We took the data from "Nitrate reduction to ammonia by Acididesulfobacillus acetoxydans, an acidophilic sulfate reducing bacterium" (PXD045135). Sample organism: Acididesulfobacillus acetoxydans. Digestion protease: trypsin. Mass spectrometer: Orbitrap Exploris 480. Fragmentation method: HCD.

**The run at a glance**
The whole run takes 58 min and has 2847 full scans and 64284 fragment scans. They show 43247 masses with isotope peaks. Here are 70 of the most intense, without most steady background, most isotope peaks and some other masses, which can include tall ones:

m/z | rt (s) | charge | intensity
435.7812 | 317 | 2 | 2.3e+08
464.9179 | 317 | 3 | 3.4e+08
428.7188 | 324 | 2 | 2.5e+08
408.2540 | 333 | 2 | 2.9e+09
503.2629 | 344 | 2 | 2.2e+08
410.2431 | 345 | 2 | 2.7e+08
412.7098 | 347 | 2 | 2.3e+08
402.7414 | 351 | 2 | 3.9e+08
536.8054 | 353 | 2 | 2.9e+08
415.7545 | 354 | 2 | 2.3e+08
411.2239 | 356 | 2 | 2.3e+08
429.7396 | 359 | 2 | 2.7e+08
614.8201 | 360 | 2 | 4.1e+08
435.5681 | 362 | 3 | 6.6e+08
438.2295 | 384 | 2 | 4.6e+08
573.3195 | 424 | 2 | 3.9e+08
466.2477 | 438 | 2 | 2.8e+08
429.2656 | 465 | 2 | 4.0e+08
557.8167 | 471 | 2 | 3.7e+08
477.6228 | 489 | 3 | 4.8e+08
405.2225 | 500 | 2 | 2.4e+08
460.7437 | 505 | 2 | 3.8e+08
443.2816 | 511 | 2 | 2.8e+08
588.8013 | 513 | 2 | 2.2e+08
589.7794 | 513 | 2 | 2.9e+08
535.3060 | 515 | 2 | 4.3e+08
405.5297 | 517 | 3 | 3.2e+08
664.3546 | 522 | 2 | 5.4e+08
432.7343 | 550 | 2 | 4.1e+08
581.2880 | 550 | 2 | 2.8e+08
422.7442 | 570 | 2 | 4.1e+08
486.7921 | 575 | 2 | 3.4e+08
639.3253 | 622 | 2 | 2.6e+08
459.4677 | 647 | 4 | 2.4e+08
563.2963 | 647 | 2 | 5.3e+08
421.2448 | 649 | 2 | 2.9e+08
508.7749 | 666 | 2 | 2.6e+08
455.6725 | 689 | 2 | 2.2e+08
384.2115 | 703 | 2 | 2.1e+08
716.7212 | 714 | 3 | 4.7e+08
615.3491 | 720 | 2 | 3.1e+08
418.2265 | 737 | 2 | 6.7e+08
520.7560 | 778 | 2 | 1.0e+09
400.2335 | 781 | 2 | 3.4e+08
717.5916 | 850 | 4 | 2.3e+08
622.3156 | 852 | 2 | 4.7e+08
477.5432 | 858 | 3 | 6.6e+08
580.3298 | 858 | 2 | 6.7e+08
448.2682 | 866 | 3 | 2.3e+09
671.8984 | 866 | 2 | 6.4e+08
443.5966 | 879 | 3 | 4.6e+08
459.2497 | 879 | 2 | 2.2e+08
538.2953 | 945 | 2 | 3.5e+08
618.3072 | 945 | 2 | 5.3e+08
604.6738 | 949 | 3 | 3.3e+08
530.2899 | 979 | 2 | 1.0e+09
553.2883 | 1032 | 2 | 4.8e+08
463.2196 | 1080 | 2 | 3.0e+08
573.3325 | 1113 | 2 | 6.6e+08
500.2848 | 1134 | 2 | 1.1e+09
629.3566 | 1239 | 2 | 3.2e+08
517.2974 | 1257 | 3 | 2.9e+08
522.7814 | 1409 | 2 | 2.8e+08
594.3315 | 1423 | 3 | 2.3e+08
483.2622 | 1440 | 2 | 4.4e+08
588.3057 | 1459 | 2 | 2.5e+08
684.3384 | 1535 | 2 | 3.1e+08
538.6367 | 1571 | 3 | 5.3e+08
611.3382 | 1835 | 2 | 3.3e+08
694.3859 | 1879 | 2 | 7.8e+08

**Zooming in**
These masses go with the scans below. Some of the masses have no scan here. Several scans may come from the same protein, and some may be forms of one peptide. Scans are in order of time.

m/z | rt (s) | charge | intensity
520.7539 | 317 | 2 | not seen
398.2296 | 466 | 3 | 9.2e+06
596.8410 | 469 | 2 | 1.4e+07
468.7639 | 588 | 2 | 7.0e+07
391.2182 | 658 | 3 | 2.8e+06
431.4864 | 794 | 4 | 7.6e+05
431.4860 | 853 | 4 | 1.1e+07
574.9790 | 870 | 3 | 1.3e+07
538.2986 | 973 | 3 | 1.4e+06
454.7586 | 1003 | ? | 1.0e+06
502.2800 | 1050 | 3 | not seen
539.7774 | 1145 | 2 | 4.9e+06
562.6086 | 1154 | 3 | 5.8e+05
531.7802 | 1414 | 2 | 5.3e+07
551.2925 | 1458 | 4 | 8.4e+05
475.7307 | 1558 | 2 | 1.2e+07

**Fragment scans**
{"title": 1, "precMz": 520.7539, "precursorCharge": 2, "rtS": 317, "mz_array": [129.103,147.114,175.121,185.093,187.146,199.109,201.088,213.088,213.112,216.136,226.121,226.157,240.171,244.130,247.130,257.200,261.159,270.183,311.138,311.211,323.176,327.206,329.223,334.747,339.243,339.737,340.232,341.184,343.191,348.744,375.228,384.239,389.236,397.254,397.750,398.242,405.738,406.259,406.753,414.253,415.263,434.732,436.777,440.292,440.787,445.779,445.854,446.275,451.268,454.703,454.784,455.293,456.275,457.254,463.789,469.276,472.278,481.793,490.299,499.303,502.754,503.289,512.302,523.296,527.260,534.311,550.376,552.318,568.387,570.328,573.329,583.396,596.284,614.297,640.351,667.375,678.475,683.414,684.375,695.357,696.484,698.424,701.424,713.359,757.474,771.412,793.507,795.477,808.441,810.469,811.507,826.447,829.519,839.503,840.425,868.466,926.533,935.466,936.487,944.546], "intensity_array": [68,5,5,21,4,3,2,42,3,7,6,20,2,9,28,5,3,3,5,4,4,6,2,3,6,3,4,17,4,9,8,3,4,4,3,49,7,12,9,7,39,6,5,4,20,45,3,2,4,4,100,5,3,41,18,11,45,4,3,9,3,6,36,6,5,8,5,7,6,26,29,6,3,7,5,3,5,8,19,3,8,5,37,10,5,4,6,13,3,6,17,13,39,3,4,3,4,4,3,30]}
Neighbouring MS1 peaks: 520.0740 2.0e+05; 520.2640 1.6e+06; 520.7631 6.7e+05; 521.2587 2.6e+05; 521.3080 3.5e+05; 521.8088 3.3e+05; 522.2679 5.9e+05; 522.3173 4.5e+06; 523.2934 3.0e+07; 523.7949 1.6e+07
Proposed sequence: AEAEHQVEK - probable
Protein: Ketol-acid reductoisomerase (NADP(+)) (ilvC, A0A8S0XBV1)
Peak annotations: y(1)+ +K 147.11; y(3)+ +VE 375.23; y(4)+ +Q 503.29; y(5)+ +H 640.35; y(7)+ +AE 840.43; b(2)+ +AE 201.09; y(1)-H2O+ 129.10; a(3)+ 244.13

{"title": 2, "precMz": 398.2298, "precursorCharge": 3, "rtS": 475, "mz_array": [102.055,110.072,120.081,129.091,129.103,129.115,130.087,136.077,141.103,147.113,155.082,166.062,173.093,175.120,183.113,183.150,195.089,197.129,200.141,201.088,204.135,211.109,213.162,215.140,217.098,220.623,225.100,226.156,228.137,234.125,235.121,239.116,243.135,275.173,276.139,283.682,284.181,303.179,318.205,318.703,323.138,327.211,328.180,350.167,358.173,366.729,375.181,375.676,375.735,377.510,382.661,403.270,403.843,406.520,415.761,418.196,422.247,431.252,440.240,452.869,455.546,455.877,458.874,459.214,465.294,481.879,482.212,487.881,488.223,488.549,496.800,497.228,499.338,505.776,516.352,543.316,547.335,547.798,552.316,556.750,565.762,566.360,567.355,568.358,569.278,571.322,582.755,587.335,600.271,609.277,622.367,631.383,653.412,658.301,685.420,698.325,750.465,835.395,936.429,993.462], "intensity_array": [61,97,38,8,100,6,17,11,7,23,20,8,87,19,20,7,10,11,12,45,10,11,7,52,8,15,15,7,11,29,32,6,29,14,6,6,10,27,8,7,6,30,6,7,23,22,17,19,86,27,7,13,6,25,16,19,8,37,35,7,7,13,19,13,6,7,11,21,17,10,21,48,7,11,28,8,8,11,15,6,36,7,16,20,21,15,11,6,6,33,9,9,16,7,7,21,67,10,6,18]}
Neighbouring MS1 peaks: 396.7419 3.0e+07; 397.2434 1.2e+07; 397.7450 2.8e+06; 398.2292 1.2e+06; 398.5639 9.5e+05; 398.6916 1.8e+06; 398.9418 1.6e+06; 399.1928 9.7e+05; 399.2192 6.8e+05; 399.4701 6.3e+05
Proposed sequence: AEIEPHLKAGK - confident
Protein: Ketol-acid reductoisomerase (NADP(+)) (ilvC, A0A8S0XBV1)
Peak annotations: y(1)+ +K 147.11; y(2)+ +G 204.14; y(3)+ +A 275.17; y(4)+ +K 403.27; y(5)+ +L 516.35; y(6)+ +H 653.41; y(6)++ 327.21; y(7)+ +P 750.47; y(7)++ 375.74; y(9)++ +IE 496.80; b(2)+ +AE 201.09; y(1)-H2O+ 129.10; y(1)-NH3+ 130.09; y(8)-H2O++ 431.25; y(10)-H2O++ 552.32; a(2)+ 173.09; internal-PHLKA 547.34; imm(E) 102.06; imm(H) 110.07
Probably mixed in: LNFSHGTHEEHGAR (4+, m/z 398.69): y(1)+ 175.12; b(2)+ 228.14; y(3)+ 303.18; y(4)+ 440.24; y(5)+ 569.28; y(6)+ 698.33; y(8)+ 936.43

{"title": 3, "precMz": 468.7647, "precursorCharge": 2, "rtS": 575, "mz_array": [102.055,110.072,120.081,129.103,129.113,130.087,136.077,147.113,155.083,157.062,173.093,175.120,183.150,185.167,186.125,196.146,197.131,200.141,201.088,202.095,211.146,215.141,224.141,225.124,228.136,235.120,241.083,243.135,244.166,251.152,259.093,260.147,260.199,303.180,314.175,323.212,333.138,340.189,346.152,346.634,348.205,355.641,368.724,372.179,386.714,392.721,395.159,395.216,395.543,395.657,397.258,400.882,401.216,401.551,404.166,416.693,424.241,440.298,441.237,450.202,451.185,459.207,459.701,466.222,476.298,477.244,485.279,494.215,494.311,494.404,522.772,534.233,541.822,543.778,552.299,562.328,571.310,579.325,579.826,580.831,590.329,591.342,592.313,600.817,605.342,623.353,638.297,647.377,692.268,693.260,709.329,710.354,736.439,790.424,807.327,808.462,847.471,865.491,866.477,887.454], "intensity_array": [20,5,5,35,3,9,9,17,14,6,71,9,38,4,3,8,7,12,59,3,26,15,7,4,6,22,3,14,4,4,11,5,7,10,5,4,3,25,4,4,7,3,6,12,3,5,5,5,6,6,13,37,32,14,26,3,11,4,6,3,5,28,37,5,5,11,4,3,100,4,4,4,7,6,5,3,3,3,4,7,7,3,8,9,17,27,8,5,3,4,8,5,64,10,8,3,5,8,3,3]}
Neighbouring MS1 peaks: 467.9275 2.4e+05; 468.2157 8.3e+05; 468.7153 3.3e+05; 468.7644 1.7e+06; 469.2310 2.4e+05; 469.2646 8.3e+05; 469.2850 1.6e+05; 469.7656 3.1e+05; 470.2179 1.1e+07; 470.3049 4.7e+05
Relative to scan 2, this peptide measures about 256.15 Da lighter. Recurring here: scan 2's b(2)+ and y(1)+. Shifted by that mass, divided by the ion's charge: scan 2's y(5)+ to 260.20 (y(2)+ here), y(6)+ to 397.26 (y(3)+ here), y(7)+ to 494.31 (y(4)+ here), y(9)++ to 368.72 (y(6)++ here).
Proposed sequence: AEIEPHLK - confident
Protein: Ketol-acid reductoisomerase (NADP(+)) (ilvC, A0A8S0XBV1)
Peak annotations: y(1)+ +K 147.11; y(2)+ +L 260.20; y(3)+ +H 397.26; y(4)+ +P 494.31; y(5)+ +E 623.35; y(6)+ +I 736.44; y(6)++ 368.72; y(7)+ +E 865.49; b(2)+ +AE 201.09; b(3)+ +I 314.18; b(7)+ 790.42; y(1)-H2O+ 129.10; y(1)-NH3+ 130.09; y(4)-H2O+ 476.30; y(5)-H2O+ 605.34; y(5)-H2O++ 303.18; y(7)-H2O+ 847.47; y(7)-H2O++ 424.24; a(2)+ 173.09; internal-IEP 340.19; internal-PHL 348.21; internal-EIE 372.18; imm(E) 102.06; imm(H) 110.07

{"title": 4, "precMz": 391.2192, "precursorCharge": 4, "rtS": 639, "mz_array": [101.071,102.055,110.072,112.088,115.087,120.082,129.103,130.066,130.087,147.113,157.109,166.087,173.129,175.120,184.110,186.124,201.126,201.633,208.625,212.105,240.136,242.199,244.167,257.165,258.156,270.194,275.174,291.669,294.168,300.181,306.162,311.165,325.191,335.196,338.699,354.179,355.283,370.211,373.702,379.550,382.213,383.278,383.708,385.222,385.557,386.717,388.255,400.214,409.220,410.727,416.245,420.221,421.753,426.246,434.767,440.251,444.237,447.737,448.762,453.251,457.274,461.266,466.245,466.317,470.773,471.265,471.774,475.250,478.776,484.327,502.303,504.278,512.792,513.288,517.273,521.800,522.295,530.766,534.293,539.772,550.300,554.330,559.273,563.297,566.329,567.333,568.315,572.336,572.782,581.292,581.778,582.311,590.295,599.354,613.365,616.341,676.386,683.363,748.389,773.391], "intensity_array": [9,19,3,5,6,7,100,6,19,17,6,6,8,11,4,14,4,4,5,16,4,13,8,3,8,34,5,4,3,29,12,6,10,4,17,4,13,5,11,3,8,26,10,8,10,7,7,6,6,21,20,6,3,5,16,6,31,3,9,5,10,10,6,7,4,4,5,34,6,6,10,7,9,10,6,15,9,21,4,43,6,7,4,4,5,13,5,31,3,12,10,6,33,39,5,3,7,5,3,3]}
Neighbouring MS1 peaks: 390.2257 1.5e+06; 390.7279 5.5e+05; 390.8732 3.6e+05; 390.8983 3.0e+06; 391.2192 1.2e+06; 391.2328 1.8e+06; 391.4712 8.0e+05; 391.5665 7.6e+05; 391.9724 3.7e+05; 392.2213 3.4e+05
Proposed sequence: RIITEETRKEMR - confident
Protein: Ketol-acid reductoisomerase (NADP(+)) (ilvC, A0A8S0XBV1)
Peak annotations: y(1)+ +R 175.12; y(2)+ +M 306.16; y(4)+ +KE 563.30; y(6)++ +TR 410.73; y(7)++ +E 475.25; y(8)++ +E 539.77; y(9)++ +T 590.30; b(2)+ +RI 270.19; b(3)+ +I 383.28; b(4)+ +T 484.33; b(5)+ +E 613.37; y(1)-H2O+ 157.11; y(7)-H2O++ 466.25; y(8)-H2O++ 530.77; y(9)-H2O++ 581.29; y(9)-NH3++ 581.78; b(4)-H2O+ 466.32; a(2)+ 242.20; a(3)+ 355.28; parent-H2O++++ 386.72; imm(E) 102.06; imm(R-NH3) 112.09
Probably mixed in: RTWKPNLQK (3+, m/z 390.90): y(1)+ 147.11; b(2)+ 258.16; y(2)+ 275.17; y(3)+ 388.26; b(3)+ 444.24; y(4)+ 502.30; b(4)+ 572.34; y(5)+ 599.35

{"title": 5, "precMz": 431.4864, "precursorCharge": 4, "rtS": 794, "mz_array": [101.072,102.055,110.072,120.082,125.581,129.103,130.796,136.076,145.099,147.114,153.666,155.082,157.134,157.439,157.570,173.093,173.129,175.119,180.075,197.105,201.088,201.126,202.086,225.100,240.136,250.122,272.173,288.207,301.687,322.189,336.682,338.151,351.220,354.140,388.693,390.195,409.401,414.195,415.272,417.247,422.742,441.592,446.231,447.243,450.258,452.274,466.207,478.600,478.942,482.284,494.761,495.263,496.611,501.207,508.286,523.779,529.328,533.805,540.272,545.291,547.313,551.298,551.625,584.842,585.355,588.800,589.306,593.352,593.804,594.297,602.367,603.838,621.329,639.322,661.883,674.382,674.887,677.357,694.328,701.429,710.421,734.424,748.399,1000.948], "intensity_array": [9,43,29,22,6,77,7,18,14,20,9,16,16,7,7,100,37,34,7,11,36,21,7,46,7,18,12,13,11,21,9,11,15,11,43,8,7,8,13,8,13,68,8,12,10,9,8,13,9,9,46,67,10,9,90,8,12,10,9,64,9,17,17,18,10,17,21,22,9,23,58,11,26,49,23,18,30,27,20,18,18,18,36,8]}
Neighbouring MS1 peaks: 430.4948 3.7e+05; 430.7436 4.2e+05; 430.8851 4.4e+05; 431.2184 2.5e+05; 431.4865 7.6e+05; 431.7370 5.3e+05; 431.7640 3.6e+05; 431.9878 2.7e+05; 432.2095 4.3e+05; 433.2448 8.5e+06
Proposed sequence: AEAEHQVEKVGKELR - confident
Protein: Ketol-acid reductoisomerase (NADP(+)) (ilvC, A0A8S0XBV1)
Peak annotations: y(1)+ +R 175.12; y(2)+ +L 288.21; y(3)+ +E 417.25; y(5)+ +GK 602.37; y(5)++ 301.69; y(6)+ +V 701.43; y(6)++ 351.22; y(7)++ +K 415.27; y(9)++ +VE 529.33; y(10)++ +Q 593.35; y(11)++ +H 661.88; y(11)+++ 441.59; y(13)+++ +AE 508.29; y(14)+++ +E 551.30; b(2)+ +AE 201.09; y(10)-NH3++ 584.84; a(2)+ 173.09; internal-AEHQ 466.21; imm(Q) 101.07; imm(E) 102.06; imm(H) 110.07

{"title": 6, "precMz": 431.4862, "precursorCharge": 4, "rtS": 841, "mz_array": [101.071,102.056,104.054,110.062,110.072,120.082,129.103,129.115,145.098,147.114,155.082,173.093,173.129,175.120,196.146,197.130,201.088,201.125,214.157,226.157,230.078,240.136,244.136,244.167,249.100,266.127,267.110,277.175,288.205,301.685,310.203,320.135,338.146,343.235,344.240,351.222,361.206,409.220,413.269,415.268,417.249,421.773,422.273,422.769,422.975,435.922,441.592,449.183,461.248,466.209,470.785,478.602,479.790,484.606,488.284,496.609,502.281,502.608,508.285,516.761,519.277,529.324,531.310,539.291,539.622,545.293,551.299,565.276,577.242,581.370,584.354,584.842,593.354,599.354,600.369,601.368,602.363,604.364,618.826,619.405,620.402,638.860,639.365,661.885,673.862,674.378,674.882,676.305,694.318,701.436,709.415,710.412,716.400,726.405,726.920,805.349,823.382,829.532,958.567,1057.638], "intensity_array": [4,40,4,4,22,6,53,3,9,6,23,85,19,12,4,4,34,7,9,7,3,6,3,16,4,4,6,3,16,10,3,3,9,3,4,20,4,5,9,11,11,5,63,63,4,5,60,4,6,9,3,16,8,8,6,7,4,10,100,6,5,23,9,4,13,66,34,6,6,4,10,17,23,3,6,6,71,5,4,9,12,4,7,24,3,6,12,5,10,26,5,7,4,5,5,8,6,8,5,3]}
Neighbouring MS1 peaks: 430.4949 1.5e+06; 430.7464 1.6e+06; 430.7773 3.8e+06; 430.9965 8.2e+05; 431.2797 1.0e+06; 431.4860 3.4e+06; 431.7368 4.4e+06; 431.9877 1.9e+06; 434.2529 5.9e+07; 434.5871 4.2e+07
The same precursor as scan 5. Shared peaks include scan 5's y(6)++, y(7)++, y(9)++, y(10)++, y(11)++, y(11)+++, y(13)+++ and y(14)+++.
Proposed sequence: AEAEHQVEKVGKELR - confident
Protein: Ketol-acid reductoisomerase (NADP(+)) (ilvC, A0A8S0XBV1)
Peak annotations: y(1)+ +R 175.12; y(2)+ +L 288.21; y(3)+ +E 417.25; y(5)+ +GK 602.36; y(5)++ 301.69; y(6)+ +V 701.44; y(6)++ 351.22; y(7)+ +K 829.53; y(7)++ 415.27; y(8)+ +E 958.57; y(8)++ 479.79; y(9)+ +V 1057.64; y(9)++ 529.32; y(10)++ +Q 593.35; y(11)++ +H 661.89; y(11)+++ 441.59; y(12)++ +E 726.41; y(12)+++ 484.61; y(13)+++ +A 508.29; y(14)+++ +E 551.30; b(2)+ +AE 201.09; y(5)-H2O+ 584.35; y(8)-H2O++ 470.79; y(10)-NH3++ 584.84; a(2)+ 173.09; internal-EH-H2O 249.10; internal-HQ 266.13; internal-EH 267.11; internal-AEH-H2O 320.14; internal-AEH 338.15; internal-AEHQ 466.21; imm(Q) 101.07; imm(E) 102.06; imm(H) 110.07; imm(R) 129.12

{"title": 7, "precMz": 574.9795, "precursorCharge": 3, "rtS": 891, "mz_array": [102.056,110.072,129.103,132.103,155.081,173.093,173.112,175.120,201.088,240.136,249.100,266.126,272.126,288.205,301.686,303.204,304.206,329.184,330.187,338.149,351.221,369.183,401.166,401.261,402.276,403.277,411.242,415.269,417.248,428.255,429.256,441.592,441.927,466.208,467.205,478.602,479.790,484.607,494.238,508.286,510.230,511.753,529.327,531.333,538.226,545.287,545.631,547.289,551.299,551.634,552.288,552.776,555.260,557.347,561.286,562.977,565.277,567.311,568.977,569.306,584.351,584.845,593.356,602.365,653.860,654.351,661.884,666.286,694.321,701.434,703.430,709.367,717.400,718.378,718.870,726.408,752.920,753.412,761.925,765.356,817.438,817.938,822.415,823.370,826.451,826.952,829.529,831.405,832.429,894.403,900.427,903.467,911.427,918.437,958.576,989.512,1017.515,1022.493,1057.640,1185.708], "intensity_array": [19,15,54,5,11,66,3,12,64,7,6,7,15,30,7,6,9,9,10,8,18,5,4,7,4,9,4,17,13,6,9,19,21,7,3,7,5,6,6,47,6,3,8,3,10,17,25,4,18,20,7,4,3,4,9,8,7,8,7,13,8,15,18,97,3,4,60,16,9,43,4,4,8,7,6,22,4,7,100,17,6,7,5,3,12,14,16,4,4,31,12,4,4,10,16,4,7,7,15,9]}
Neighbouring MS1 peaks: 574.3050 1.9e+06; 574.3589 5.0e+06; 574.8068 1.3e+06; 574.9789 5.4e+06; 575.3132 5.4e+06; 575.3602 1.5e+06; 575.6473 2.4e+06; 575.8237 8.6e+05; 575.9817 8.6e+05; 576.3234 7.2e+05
The same neutral mass as scan 5, at another charge, but 2 min later. Recurring here: that scan's y(6)+, y(6)++, y(7)++, y(9)++, y(10)++, y(11)++, y(13)+++ and y(14)+++.
Proposed sequence: AEAEHQVEKVGKELR - confident
Protein: Ketol-acid reductoisomerase (NADP(+)) (ilvC, A0A8S0XBV1)
Peak annotations: y(1)+ +R 175.12; y(2)+ +L 288.21; y(3)+ +E 417.25; y(5)+ +GK 602.37; y(5)++ 301.69; y(6)+ +V 701.43; y(6)++ 351.22; y(7)+ +K 829.53; y(7)++ 415.27; y(8)+ +E 958.58; y(8)++ 479.79; y(9)+ +V 1057.64; y(9)++ 529.33; y(10)+ +Q 1185.71; y(10)++ 593.36; y(11)++ +H 661.88; y(12)++ +E 726.41; y(12)+++ 484.61; y(13)++ +A 761.93; y(13)+++ 508.29; y(14)++ +E 826.45; y(14)+++ 551.30; b(2)+ +AE 201.09; b(3)+ +A 272.13; b(4)+ +E 401.17; b(5)+ +H 538.23; b(6)+ +Q 666.29; b(7)+ +V 765.36; b(8)+ +E 894.40; b(9)+ +K 1022.49; b(9)++ 511.75; b(10)++ +V 561.29; y(5)-H2O+ 584.35; y(10)-NH3++ 584.85; y(12)-H2O++ 717.40; y(13)-H2O++ 752.92; y(13)-NH3++ 753.41; y(14)-H2O++ 817.44; y(14)-NH3++ 817.94; b(10)-NH3++ 552.78; b(13)-H2O++ 709.37; a(2)+ 173.09; a(5)+ 510.23; parent-H2O+++ 568.98; parent-NH3+++ 569.31; internal-HQ 266.13; internal-AEH 338.15; internal-GKEL 428.26; internal-AEHQ 466.21; internal-EHQV 494.24; imm(E) 102.06; imm(H) 110.07; y(14)+++ isotope 551.63; y(14)++ isotope 826.95

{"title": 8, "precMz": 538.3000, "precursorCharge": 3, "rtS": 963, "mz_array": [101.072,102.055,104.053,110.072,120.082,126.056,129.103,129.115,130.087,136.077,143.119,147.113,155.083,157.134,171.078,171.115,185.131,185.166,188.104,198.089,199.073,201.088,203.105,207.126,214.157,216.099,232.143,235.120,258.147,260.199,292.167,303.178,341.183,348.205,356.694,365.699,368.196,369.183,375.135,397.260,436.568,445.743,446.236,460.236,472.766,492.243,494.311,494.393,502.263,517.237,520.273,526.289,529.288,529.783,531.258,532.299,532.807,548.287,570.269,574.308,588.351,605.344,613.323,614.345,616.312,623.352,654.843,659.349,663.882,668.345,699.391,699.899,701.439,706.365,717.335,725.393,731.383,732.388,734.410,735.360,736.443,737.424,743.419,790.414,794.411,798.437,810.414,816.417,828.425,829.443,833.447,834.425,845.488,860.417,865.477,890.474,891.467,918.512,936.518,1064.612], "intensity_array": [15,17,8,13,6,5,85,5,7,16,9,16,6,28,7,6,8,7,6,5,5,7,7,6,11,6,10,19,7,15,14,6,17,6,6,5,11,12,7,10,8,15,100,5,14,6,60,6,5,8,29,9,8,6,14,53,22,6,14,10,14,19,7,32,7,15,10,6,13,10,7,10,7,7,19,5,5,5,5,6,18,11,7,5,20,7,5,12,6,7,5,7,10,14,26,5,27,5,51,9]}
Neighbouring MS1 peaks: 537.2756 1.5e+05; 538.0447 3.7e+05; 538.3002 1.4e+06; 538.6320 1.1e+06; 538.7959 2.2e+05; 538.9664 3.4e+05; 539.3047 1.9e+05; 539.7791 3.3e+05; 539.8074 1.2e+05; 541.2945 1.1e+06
Compared with scan 3, this peptide measures about 676.36 Da heavier. Shared peaks include scan 3's y(1)+, y(2)+, y(3)+, y(4)+, y(5)+, y(6)+ and y(7)+.
Proposed sequence: QSAVYKAEIEPHLK - confident
Protein: Ketol-acid reductoisomerase (NADP(+)) (ilvC, A0A8S0XBV1)
Peak annotations: y(1)+ +K 147.11; y(2)+ +L 260.20; y(3)+ +H 397.26; y(4)+ +P 494.31; y(5)+ +E 623.35; y(6)+ +I 736.44; y(7)+ +E 865.48; y(8)+ +A 936.52; y(9)+ +K 1064.61; y(9)++ 532.81; y(10)++ +Y 614.35; y(11)++ +V 663.88; y(12)++ +A 699.39; b(2)+ +QS 216.10; y(1)-H2O+ 129.10; y(1)-NH3+ 130.09; y(5)-H2O+ 605.34; y(5)-H2O++ 303.18; y(8)-H2O+ 918.51; y(13)-NH3++ 734.41; b(2)-H2O+ 198.09; b(2)-NH3+ 199.07; b(4)-H2O+ 368.20; b(4)-NH3+ 369.18; b(5)-H2O+ 531.26; b(6)-H2O+ 659.35; b(7)-NH3+ 731.38; b(7)-H2O++ 365.70; b(8)-NH3+ 860.42; b(12)-H2O++ 668.35; a(1)+ 101.07; a(2)+ 188.10; parent-H2O+++ 532.30; internal-AV-CO 143.12; internal-AV 171.12; internal-AE 201.09; internal-PH-CO 207.13; internal-PH 235.12; internal-SAV 258.15; internal-YK 292.17; internal-PHL 348.21; imm(E) 102.06; imm(H) 110.07; imm(Y) 136.08; y(12)++ isotope 699.90

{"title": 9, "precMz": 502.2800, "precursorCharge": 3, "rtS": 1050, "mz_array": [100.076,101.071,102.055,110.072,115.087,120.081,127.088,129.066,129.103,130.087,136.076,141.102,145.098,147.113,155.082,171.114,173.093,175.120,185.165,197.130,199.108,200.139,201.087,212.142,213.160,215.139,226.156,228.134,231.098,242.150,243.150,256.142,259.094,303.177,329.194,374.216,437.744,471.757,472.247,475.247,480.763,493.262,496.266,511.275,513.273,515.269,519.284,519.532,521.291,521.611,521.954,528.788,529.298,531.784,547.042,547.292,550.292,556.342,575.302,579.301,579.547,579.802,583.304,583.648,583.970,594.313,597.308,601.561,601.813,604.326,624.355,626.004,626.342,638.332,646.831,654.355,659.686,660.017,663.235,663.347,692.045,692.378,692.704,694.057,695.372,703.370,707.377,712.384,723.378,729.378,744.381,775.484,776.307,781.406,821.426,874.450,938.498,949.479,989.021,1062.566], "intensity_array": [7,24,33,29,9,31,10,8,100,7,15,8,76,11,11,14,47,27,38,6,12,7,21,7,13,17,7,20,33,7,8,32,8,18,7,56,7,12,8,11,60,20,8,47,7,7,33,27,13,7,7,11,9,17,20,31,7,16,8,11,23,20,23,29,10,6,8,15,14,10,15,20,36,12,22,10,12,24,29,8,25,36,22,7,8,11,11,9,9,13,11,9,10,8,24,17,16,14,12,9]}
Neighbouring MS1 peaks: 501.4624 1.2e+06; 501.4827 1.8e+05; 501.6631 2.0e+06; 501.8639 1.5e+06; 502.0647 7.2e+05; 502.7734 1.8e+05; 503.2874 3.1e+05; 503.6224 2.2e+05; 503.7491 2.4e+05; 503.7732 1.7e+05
Proposed sequence: VLTEIQNGEFAKR - confident
Protein: Ketol-acid reductoisomerase (NADP(+)) (ilvC, A0A8S0XBV1)
Peak annotations: y(1)+ +R 175.12; y(6)+ 707.38; y(7)+ +N 821.43; y(8)+ +Q 949.48; y(8)++ 475.25; y(9)+ +I 1062.57; y(9)++ 531.78; y(11)++ +TE 646.83; y(12)++ +L 703.37; b(2)+ +VL 213.16; b(5)+ +TEI 556.34; y(11)-NH3++ 638.33; b(7)-NH3+ 781.41; a(2)+ 185.17; parent-H2O+++ 496.27; imm(Q) 101.07; imm(E) 102.06; imm(F) 120.08
Probably mixed in: TAEEPTKGELRDGKGYFLHAGAR (5+, m/z 501.46): b(2)+ 173.09; y(3)+ 303.18; y(4)+ 374.22; y(5)+ 511.28; y(6)+ 624.36

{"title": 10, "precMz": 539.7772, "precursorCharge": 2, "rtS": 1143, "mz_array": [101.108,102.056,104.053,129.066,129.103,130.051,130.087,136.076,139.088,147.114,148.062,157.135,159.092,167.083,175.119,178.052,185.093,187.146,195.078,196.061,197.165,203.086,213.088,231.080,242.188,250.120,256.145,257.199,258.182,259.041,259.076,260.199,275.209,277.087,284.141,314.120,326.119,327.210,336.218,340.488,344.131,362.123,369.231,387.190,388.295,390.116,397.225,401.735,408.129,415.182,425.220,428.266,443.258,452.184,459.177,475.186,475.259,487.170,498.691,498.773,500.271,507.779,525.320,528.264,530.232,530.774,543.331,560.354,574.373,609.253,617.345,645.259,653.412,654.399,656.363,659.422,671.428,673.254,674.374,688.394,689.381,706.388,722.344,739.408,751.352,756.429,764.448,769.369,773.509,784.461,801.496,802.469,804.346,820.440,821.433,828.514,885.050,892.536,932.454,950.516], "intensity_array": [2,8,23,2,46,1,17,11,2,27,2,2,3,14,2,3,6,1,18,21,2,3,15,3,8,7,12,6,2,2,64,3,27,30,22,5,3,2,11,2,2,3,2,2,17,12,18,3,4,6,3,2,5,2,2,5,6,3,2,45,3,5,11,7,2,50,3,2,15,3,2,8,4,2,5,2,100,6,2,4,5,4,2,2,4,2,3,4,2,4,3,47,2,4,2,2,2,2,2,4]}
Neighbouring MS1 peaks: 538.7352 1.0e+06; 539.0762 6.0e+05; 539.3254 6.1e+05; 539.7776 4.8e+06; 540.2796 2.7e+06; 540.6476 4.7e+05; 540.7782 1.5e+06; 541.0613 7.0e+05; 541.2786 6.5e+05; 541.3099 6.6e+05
Proposed sequence: EM[Oxidation]MPWLKK - confident
Protein: Ketol-acid reductoisomerase (NADP(+)) (ilvC, A0A8S0XBV1)
Peak annotations: y(1)+ +K 147.11; y(2)+ +K 275.21; y(3)+ +L 388.30; y(4)+ +W 574.37; y(5)+ +P 671.43; y(5)++ 336.22; y(6)+ +M 802.47; y(6)++ 401.74; y(7)++ +M[Oxidation] 475.26; b(2)+ +EM[Oxidation] 277.09; b(3)+ +M 408.13; b(6)+ +PWL 804.35; y(1)-H2O+ 129.10; y(1)-NH3+ 130.09; y(2)-H2O+ 257.20; y(2)-NH3+ 258.18; y(5)-NH3+ 654.40; y(7)-CH4SO++ 443.26; b(2)-CH4SO+ 213.09; b(2)-H2O+ 259.08; b(3)-CH4SO+ 344.13; b(3)-H2O+ 390.12; b(4)-H2O+ 487.17; b(5)-H2O+ 673.25; a(1)+ 102.06; parent-CH4SO++ 507.78; parent-H2O++ 530.77; internal-LK 242.19; internal-PW-CO 256.15; internal-PW 284.14; internal-PWL 397.23; internal-MPW 415.18; internal-WLK 428.27; internal-PWLK 525.32; internal-MPWL 528.26; imm(K) 101.11; imm(M) 104.05; imm(W) 159.09

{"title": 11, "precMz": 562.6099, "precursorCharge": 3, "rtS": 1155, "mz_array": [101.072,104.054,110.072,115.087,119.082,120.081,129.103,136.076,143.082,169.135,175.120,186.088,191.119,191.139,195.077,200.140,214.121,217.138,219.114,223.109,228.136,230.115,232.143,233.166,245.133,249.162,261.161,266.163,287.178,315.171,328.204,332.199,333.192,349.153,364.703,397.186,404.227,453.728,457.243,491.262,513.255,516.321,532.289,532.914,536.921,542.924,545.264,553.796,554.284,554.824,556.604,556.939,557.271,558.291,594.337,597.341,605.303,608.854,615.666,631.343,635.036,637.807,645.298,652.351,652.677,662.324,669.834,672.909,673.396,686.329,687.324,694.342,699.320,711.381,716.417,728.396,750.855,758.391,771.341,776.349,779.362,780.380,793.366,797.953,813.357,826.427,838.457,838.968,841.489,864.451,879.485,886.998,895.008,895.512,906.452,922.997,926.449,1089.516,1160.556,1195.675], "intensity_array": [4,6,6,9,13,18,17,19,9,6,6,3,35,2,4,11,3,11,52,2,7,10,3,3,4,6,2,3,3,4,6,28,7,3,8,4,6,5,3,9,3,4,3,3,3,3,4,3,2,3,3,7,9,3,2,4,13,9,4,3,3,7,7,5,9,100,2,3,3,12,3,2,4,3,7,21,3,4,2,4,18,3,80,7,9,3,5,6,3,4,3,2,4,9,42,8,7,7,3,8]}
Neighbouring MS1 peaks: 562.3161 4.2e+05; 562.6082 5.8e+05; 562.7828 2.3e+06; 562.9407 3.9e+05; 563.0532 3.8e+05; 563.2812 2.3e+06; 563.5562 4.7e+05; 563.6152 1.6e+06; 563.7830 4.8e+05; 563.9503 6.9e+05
Proposed sequence: none found
Some peaks fit a peptide that may have been co-isolated: AAASINAYLNGENRSH (3+, m/z 563.28): b(2)+ 143.08; b(3)+ 214.12; y(4)+ 513.26; y(6)+ 699.32; y(7)+ 813.36; y(8)+ 926.45

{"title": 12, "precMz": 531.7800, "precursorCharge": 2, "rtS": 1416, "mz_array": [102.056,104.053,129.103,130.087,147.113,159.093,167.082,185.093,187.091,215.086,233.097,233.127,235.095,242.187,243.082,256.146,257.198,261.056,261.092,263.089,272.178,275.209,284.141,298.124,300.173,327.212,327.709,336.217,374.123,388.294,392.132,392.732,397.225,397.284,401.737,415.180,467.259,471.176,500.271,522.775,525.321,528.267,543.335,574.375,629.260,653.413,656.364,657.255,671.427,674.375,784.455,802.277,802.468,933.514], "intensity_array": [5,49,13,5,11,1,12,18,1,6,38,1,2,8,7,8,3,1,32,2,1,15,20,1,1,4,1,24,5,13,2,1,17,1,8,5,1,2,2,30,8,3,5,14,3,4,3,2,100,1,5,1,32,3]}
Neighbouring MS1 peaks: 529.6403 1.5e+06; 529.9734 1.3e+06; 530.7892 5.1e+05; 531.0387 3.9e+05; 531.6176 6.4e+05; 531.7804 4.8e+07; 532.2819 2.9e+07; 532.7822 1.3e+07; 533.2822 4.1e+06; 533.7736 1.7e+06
Against scan 10, this peptide measures about 15.99 Da lighter. Recurring here: scan 10's y(1)+, y(2)+, y(3)+, y(4)+, y(5)+, y(5)++, y(6)+ and y(6)++. Moved by the same mass, divided by the ion's charge: that scan's b(2)+ to 261.09, b(3)+ to 392.13, y(7)++ to 467.26.
Proposed sequence: EMMPWLKK - confident
Protein: Ketol-acid reductoisomerase (NADP(+)) (ilvC, A0A8S0XBV1)
Peak annotations: y(1)+ +K 147.11; y(2)+ +K 275.21; y(3)+ +L 388.29; y(4)+ +W 574.38; y(5)+ +P 671.43; y(5)++ 336.22; y(6)+ +M 802.47; y(6)++ 401.74; y(7)+ +M 933.51; y(7)++ 467.26; b(2)+ +EM 261.09; b(3)+ +M 392.13; y(1)-H2O+ 129.10; y(1)-NH3+ 130.09; y(2)-H2O+ 257.20; b(2)-H2O+ 243.08; b(3)-H2O+ 374.12; b(4)-H2O+ 471.18; b(5)-H2O+ 657.26; a(1)+ 102.06; a(2)+ 233.10; parent-H2O++ 522.78; internal-MM-CO 235.10; internal-LK 242.19; internal-PW-CO 256.15; internal-MM 263.09; internal-WL-CO 272.18; internal-PW 284.14; internal-WL 300.17; internal-PWL 397.23; internal-MPW 415.18; internal-PWLK 525.32; internal-MPWL 528.27; imm(M) 104.05; imm(W) 159.09

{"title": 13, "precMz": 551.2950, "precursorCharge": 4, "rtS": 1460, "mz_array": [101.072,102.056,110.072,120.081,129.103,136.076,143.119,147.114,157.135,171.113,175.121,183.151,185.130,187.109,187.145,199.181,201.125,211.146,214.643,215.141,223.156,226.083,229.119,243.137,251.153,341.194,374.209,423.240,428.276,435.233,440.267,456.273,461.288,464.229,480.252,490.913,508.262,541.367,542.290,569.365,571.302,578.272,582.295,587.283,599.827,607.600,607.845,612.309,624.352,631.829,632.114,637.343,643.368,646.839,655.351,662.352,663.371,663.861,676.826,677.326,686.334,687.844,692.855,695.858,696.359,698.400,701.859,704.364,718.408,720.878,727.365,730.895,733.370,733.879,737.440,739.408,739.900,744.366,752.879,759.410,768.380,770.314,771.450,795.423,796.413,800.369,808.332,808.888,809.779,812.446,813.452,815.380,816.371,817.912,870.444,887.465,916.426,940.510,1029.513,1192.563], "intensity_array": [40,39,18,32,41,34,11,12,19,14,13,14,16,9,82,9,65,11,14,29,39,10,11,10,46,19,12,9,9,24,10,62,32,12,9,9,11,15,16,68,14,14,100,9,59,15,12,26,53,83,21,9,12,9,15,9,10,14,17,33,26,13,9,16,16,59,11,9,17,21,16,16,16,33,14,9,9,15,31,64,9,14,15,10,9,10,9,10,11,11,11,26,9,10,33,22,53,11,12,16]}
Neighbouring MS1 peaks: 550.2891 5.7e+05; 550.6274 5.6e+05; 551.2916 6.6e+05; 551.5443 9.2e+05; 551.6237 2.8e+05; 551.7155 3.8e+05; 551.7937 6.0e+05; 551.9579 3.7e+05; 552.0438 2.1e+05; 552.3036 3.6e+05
Proposed sequence: RWLLENQVNRPAFNAM[Oxidation]AR - confident
Protein: Ketol-acid reductoisomerase (NADP(+)) (ilvC, A0A8S0XBV1)
Peak annotations: y(1)+ +R 175.12; y(4)+ +AM[Oxidation]A 464.23; y(5)+ +N 578.27; y(10)++ 582.30; y(11)++ +V 631.83; y(12)++ +Q 695.86; y(13)++ +N 752.88; b(3)+ +RWL 456.27; b(4)+ +L 569.37; b(5)+ +E 698.40; b(6)+ +N 812.45; b(7)+ +Q 940.51; b(10)++ +VNR 655.35; b(12)++ +PA 739.41; b(13)+++ +F 542.29; y(11)-CH4SO++ 599.83; y(12)-CH4SO++ 663.86; y(13)-CH4SO++ 720.88; y(13)-NH3++ 744.37; y(14)-NH3++ 808.89; b(5)-NH3++ 341.19; b(6)-NH3+ 795.42; b(10)-NH3++ 646.84; b(12)-NH3++ 730.90; a(3)+ 428.28; a(4)+ 541.37; imm(Q) 101.07; imm(E) 102.06; imm(F) 120.08; y(12)++ isotope 696.36; b(6)+ isotope 813.45
Probably mixed in: HIPIYLTEDMVGHK (3+, m/z 551.62): y(1)+ 147.11; b(2)+ 251.15; y(4)+ 440.27; b(4)+ 461.29; y(5)+ 571.30; b(5)+ 624.35; y(6)+ 686.33; b(6)+ 737.44; y(7)+ 815.38; y(8)+ 916.43; y(9)+ 1029.51

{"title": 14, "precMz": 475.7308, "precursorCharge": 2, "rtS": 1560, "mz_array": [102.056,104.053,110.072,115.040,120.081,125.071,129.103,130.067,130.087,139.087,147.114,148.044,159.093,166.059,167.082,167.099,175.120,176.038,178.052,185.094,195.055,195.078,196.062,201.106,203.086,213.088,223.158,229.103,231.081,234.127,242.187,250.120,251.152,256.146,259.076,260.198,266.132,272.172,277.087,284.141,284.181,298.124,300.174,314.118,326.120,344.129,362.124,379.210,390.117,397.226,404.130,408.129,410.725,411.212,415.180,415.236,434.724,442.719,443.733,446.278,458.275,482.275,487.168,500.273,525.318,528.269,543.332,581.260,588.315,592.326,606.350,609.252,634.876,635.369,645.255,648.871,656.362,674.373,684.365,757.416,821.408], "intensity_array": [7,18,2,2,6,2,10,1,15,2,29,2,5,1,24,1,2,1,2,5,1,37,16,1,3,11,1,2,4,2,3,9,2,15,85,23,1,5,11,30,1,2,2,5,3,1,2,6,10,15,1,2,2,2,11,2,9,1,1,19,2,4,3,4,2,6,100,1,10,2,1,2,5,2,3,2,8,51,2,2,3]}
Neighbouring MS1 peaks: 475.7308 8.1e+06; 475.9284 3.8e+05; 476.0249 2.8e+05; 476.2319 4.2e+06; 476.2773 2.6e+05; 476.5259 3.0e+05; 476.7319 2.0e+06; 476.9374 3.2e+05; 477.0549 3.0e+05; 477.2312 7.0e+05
Relative to scan 10, the neutral mass is about 128.09 Da lighter. Recurring here: that scan's b(2)+, b(3)+ and y(1)+. Moved by the same mass, divided by the ion's charge: scan 10's y(3)+ to 260.20 (y(2)+ here), y(4)+ to 446.28 (y(3)+ here), y(5)+ to 543.33 (y(4)+ here), y(5)++ to 272.17 (y(4)++ here), y(6)+ to 674.37 (y(5)+ here).
Proposed sequence: EM[Oxidation]MPWLK - confident
Protein: Ketol-acid reductoisomerase (NADP(+)) (ilvC, A0A8S0XBV1)
Peak annotations: y(1)+ +K 147.11; y(2)+ +L 260.20; y(3)+ +W 446.28; y(4)+ +P 543.33; y(4)++ 272.17; y(5)+ +M 674.37; y(6)+ +M[Oxidation] 821.41; y(6)++ 411.21; b(2)+ +EM[Oxidation] 277.09; b(3)+ +M 408.13; y(1)-H2O+ 129.10; y(1)-NH3+ 130.09; y(2)-H2O+ 242.19; y(4)-H2O+ 525.32; y(6)-CH4SO+ 757.42; y(6)-CH4SO++ 379.21; b(2)-CH4SO+ 213.09; b(2)-H2O+ 259.08; b(3)-CH4SO+ 344.13; b(3)-H2O+ 390.12; b(4)-H2O+ 487.17; a(1)+ 102.06; parent-CH4SO++ 443.73; internal-MP-CO 201.11; internal-MP 229.10; internal-PW-CO 256.15; internal-PW 284.14; internal-WL 300.17; internal-PWL 397.23; internal-MPW 415.18; internal-MPWL 528.27; imm(M) 104.05; imm(W) 159.09

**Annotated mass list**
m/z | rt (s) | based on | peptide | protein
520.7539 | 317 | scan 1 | AEAEHQVEK | ilvC
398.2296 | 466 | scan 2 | AEIEPHLKAGK | ilvC
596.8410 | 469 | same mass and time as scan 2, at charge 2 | AEIEPHLKAGK | ilvC
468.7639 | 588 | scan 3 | AEIEPHLK | ilvC
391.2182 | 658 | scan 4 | RIITEETRKEMR | ilvC
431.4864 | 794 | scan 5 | AEAEHQVEKVGKELR | ilvC
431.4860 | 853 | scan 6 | AEAEHQVEKVGKELR | ilvC
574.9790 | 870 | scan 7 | AEAEHQVEKVGKELR | ilvC
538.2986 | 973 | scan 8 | QSAVYKAEIEPHLK | ilvC
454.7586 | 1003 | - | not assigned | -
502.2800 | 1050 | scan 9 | VLTEIQNGEFAKR | ilvC
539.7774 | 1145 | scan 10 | EM[Oxidation]MPWLKK | ilvC
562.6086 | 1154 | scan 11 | not assigned | -
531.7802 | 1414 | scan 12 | EMMPWLKK | ilvC
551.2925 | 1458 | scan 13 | RWLLENQVNRPAFNAM[Oxidation]AR | ilvC
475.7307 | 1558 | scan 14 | EM[Oxidation]MPWLK | ilvC

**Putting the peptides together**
- Scans 1, 2, 3, 4, 5, 6, 7, 8, 9, 10, 12, 13 and 14: 10 peptides of Ketol-acid reductoisomerase (NADP(+)) (ilvC, A0A8S0XBV1). These scans cover residues 86-102, 265-276 and 278-330 of its 333 residues.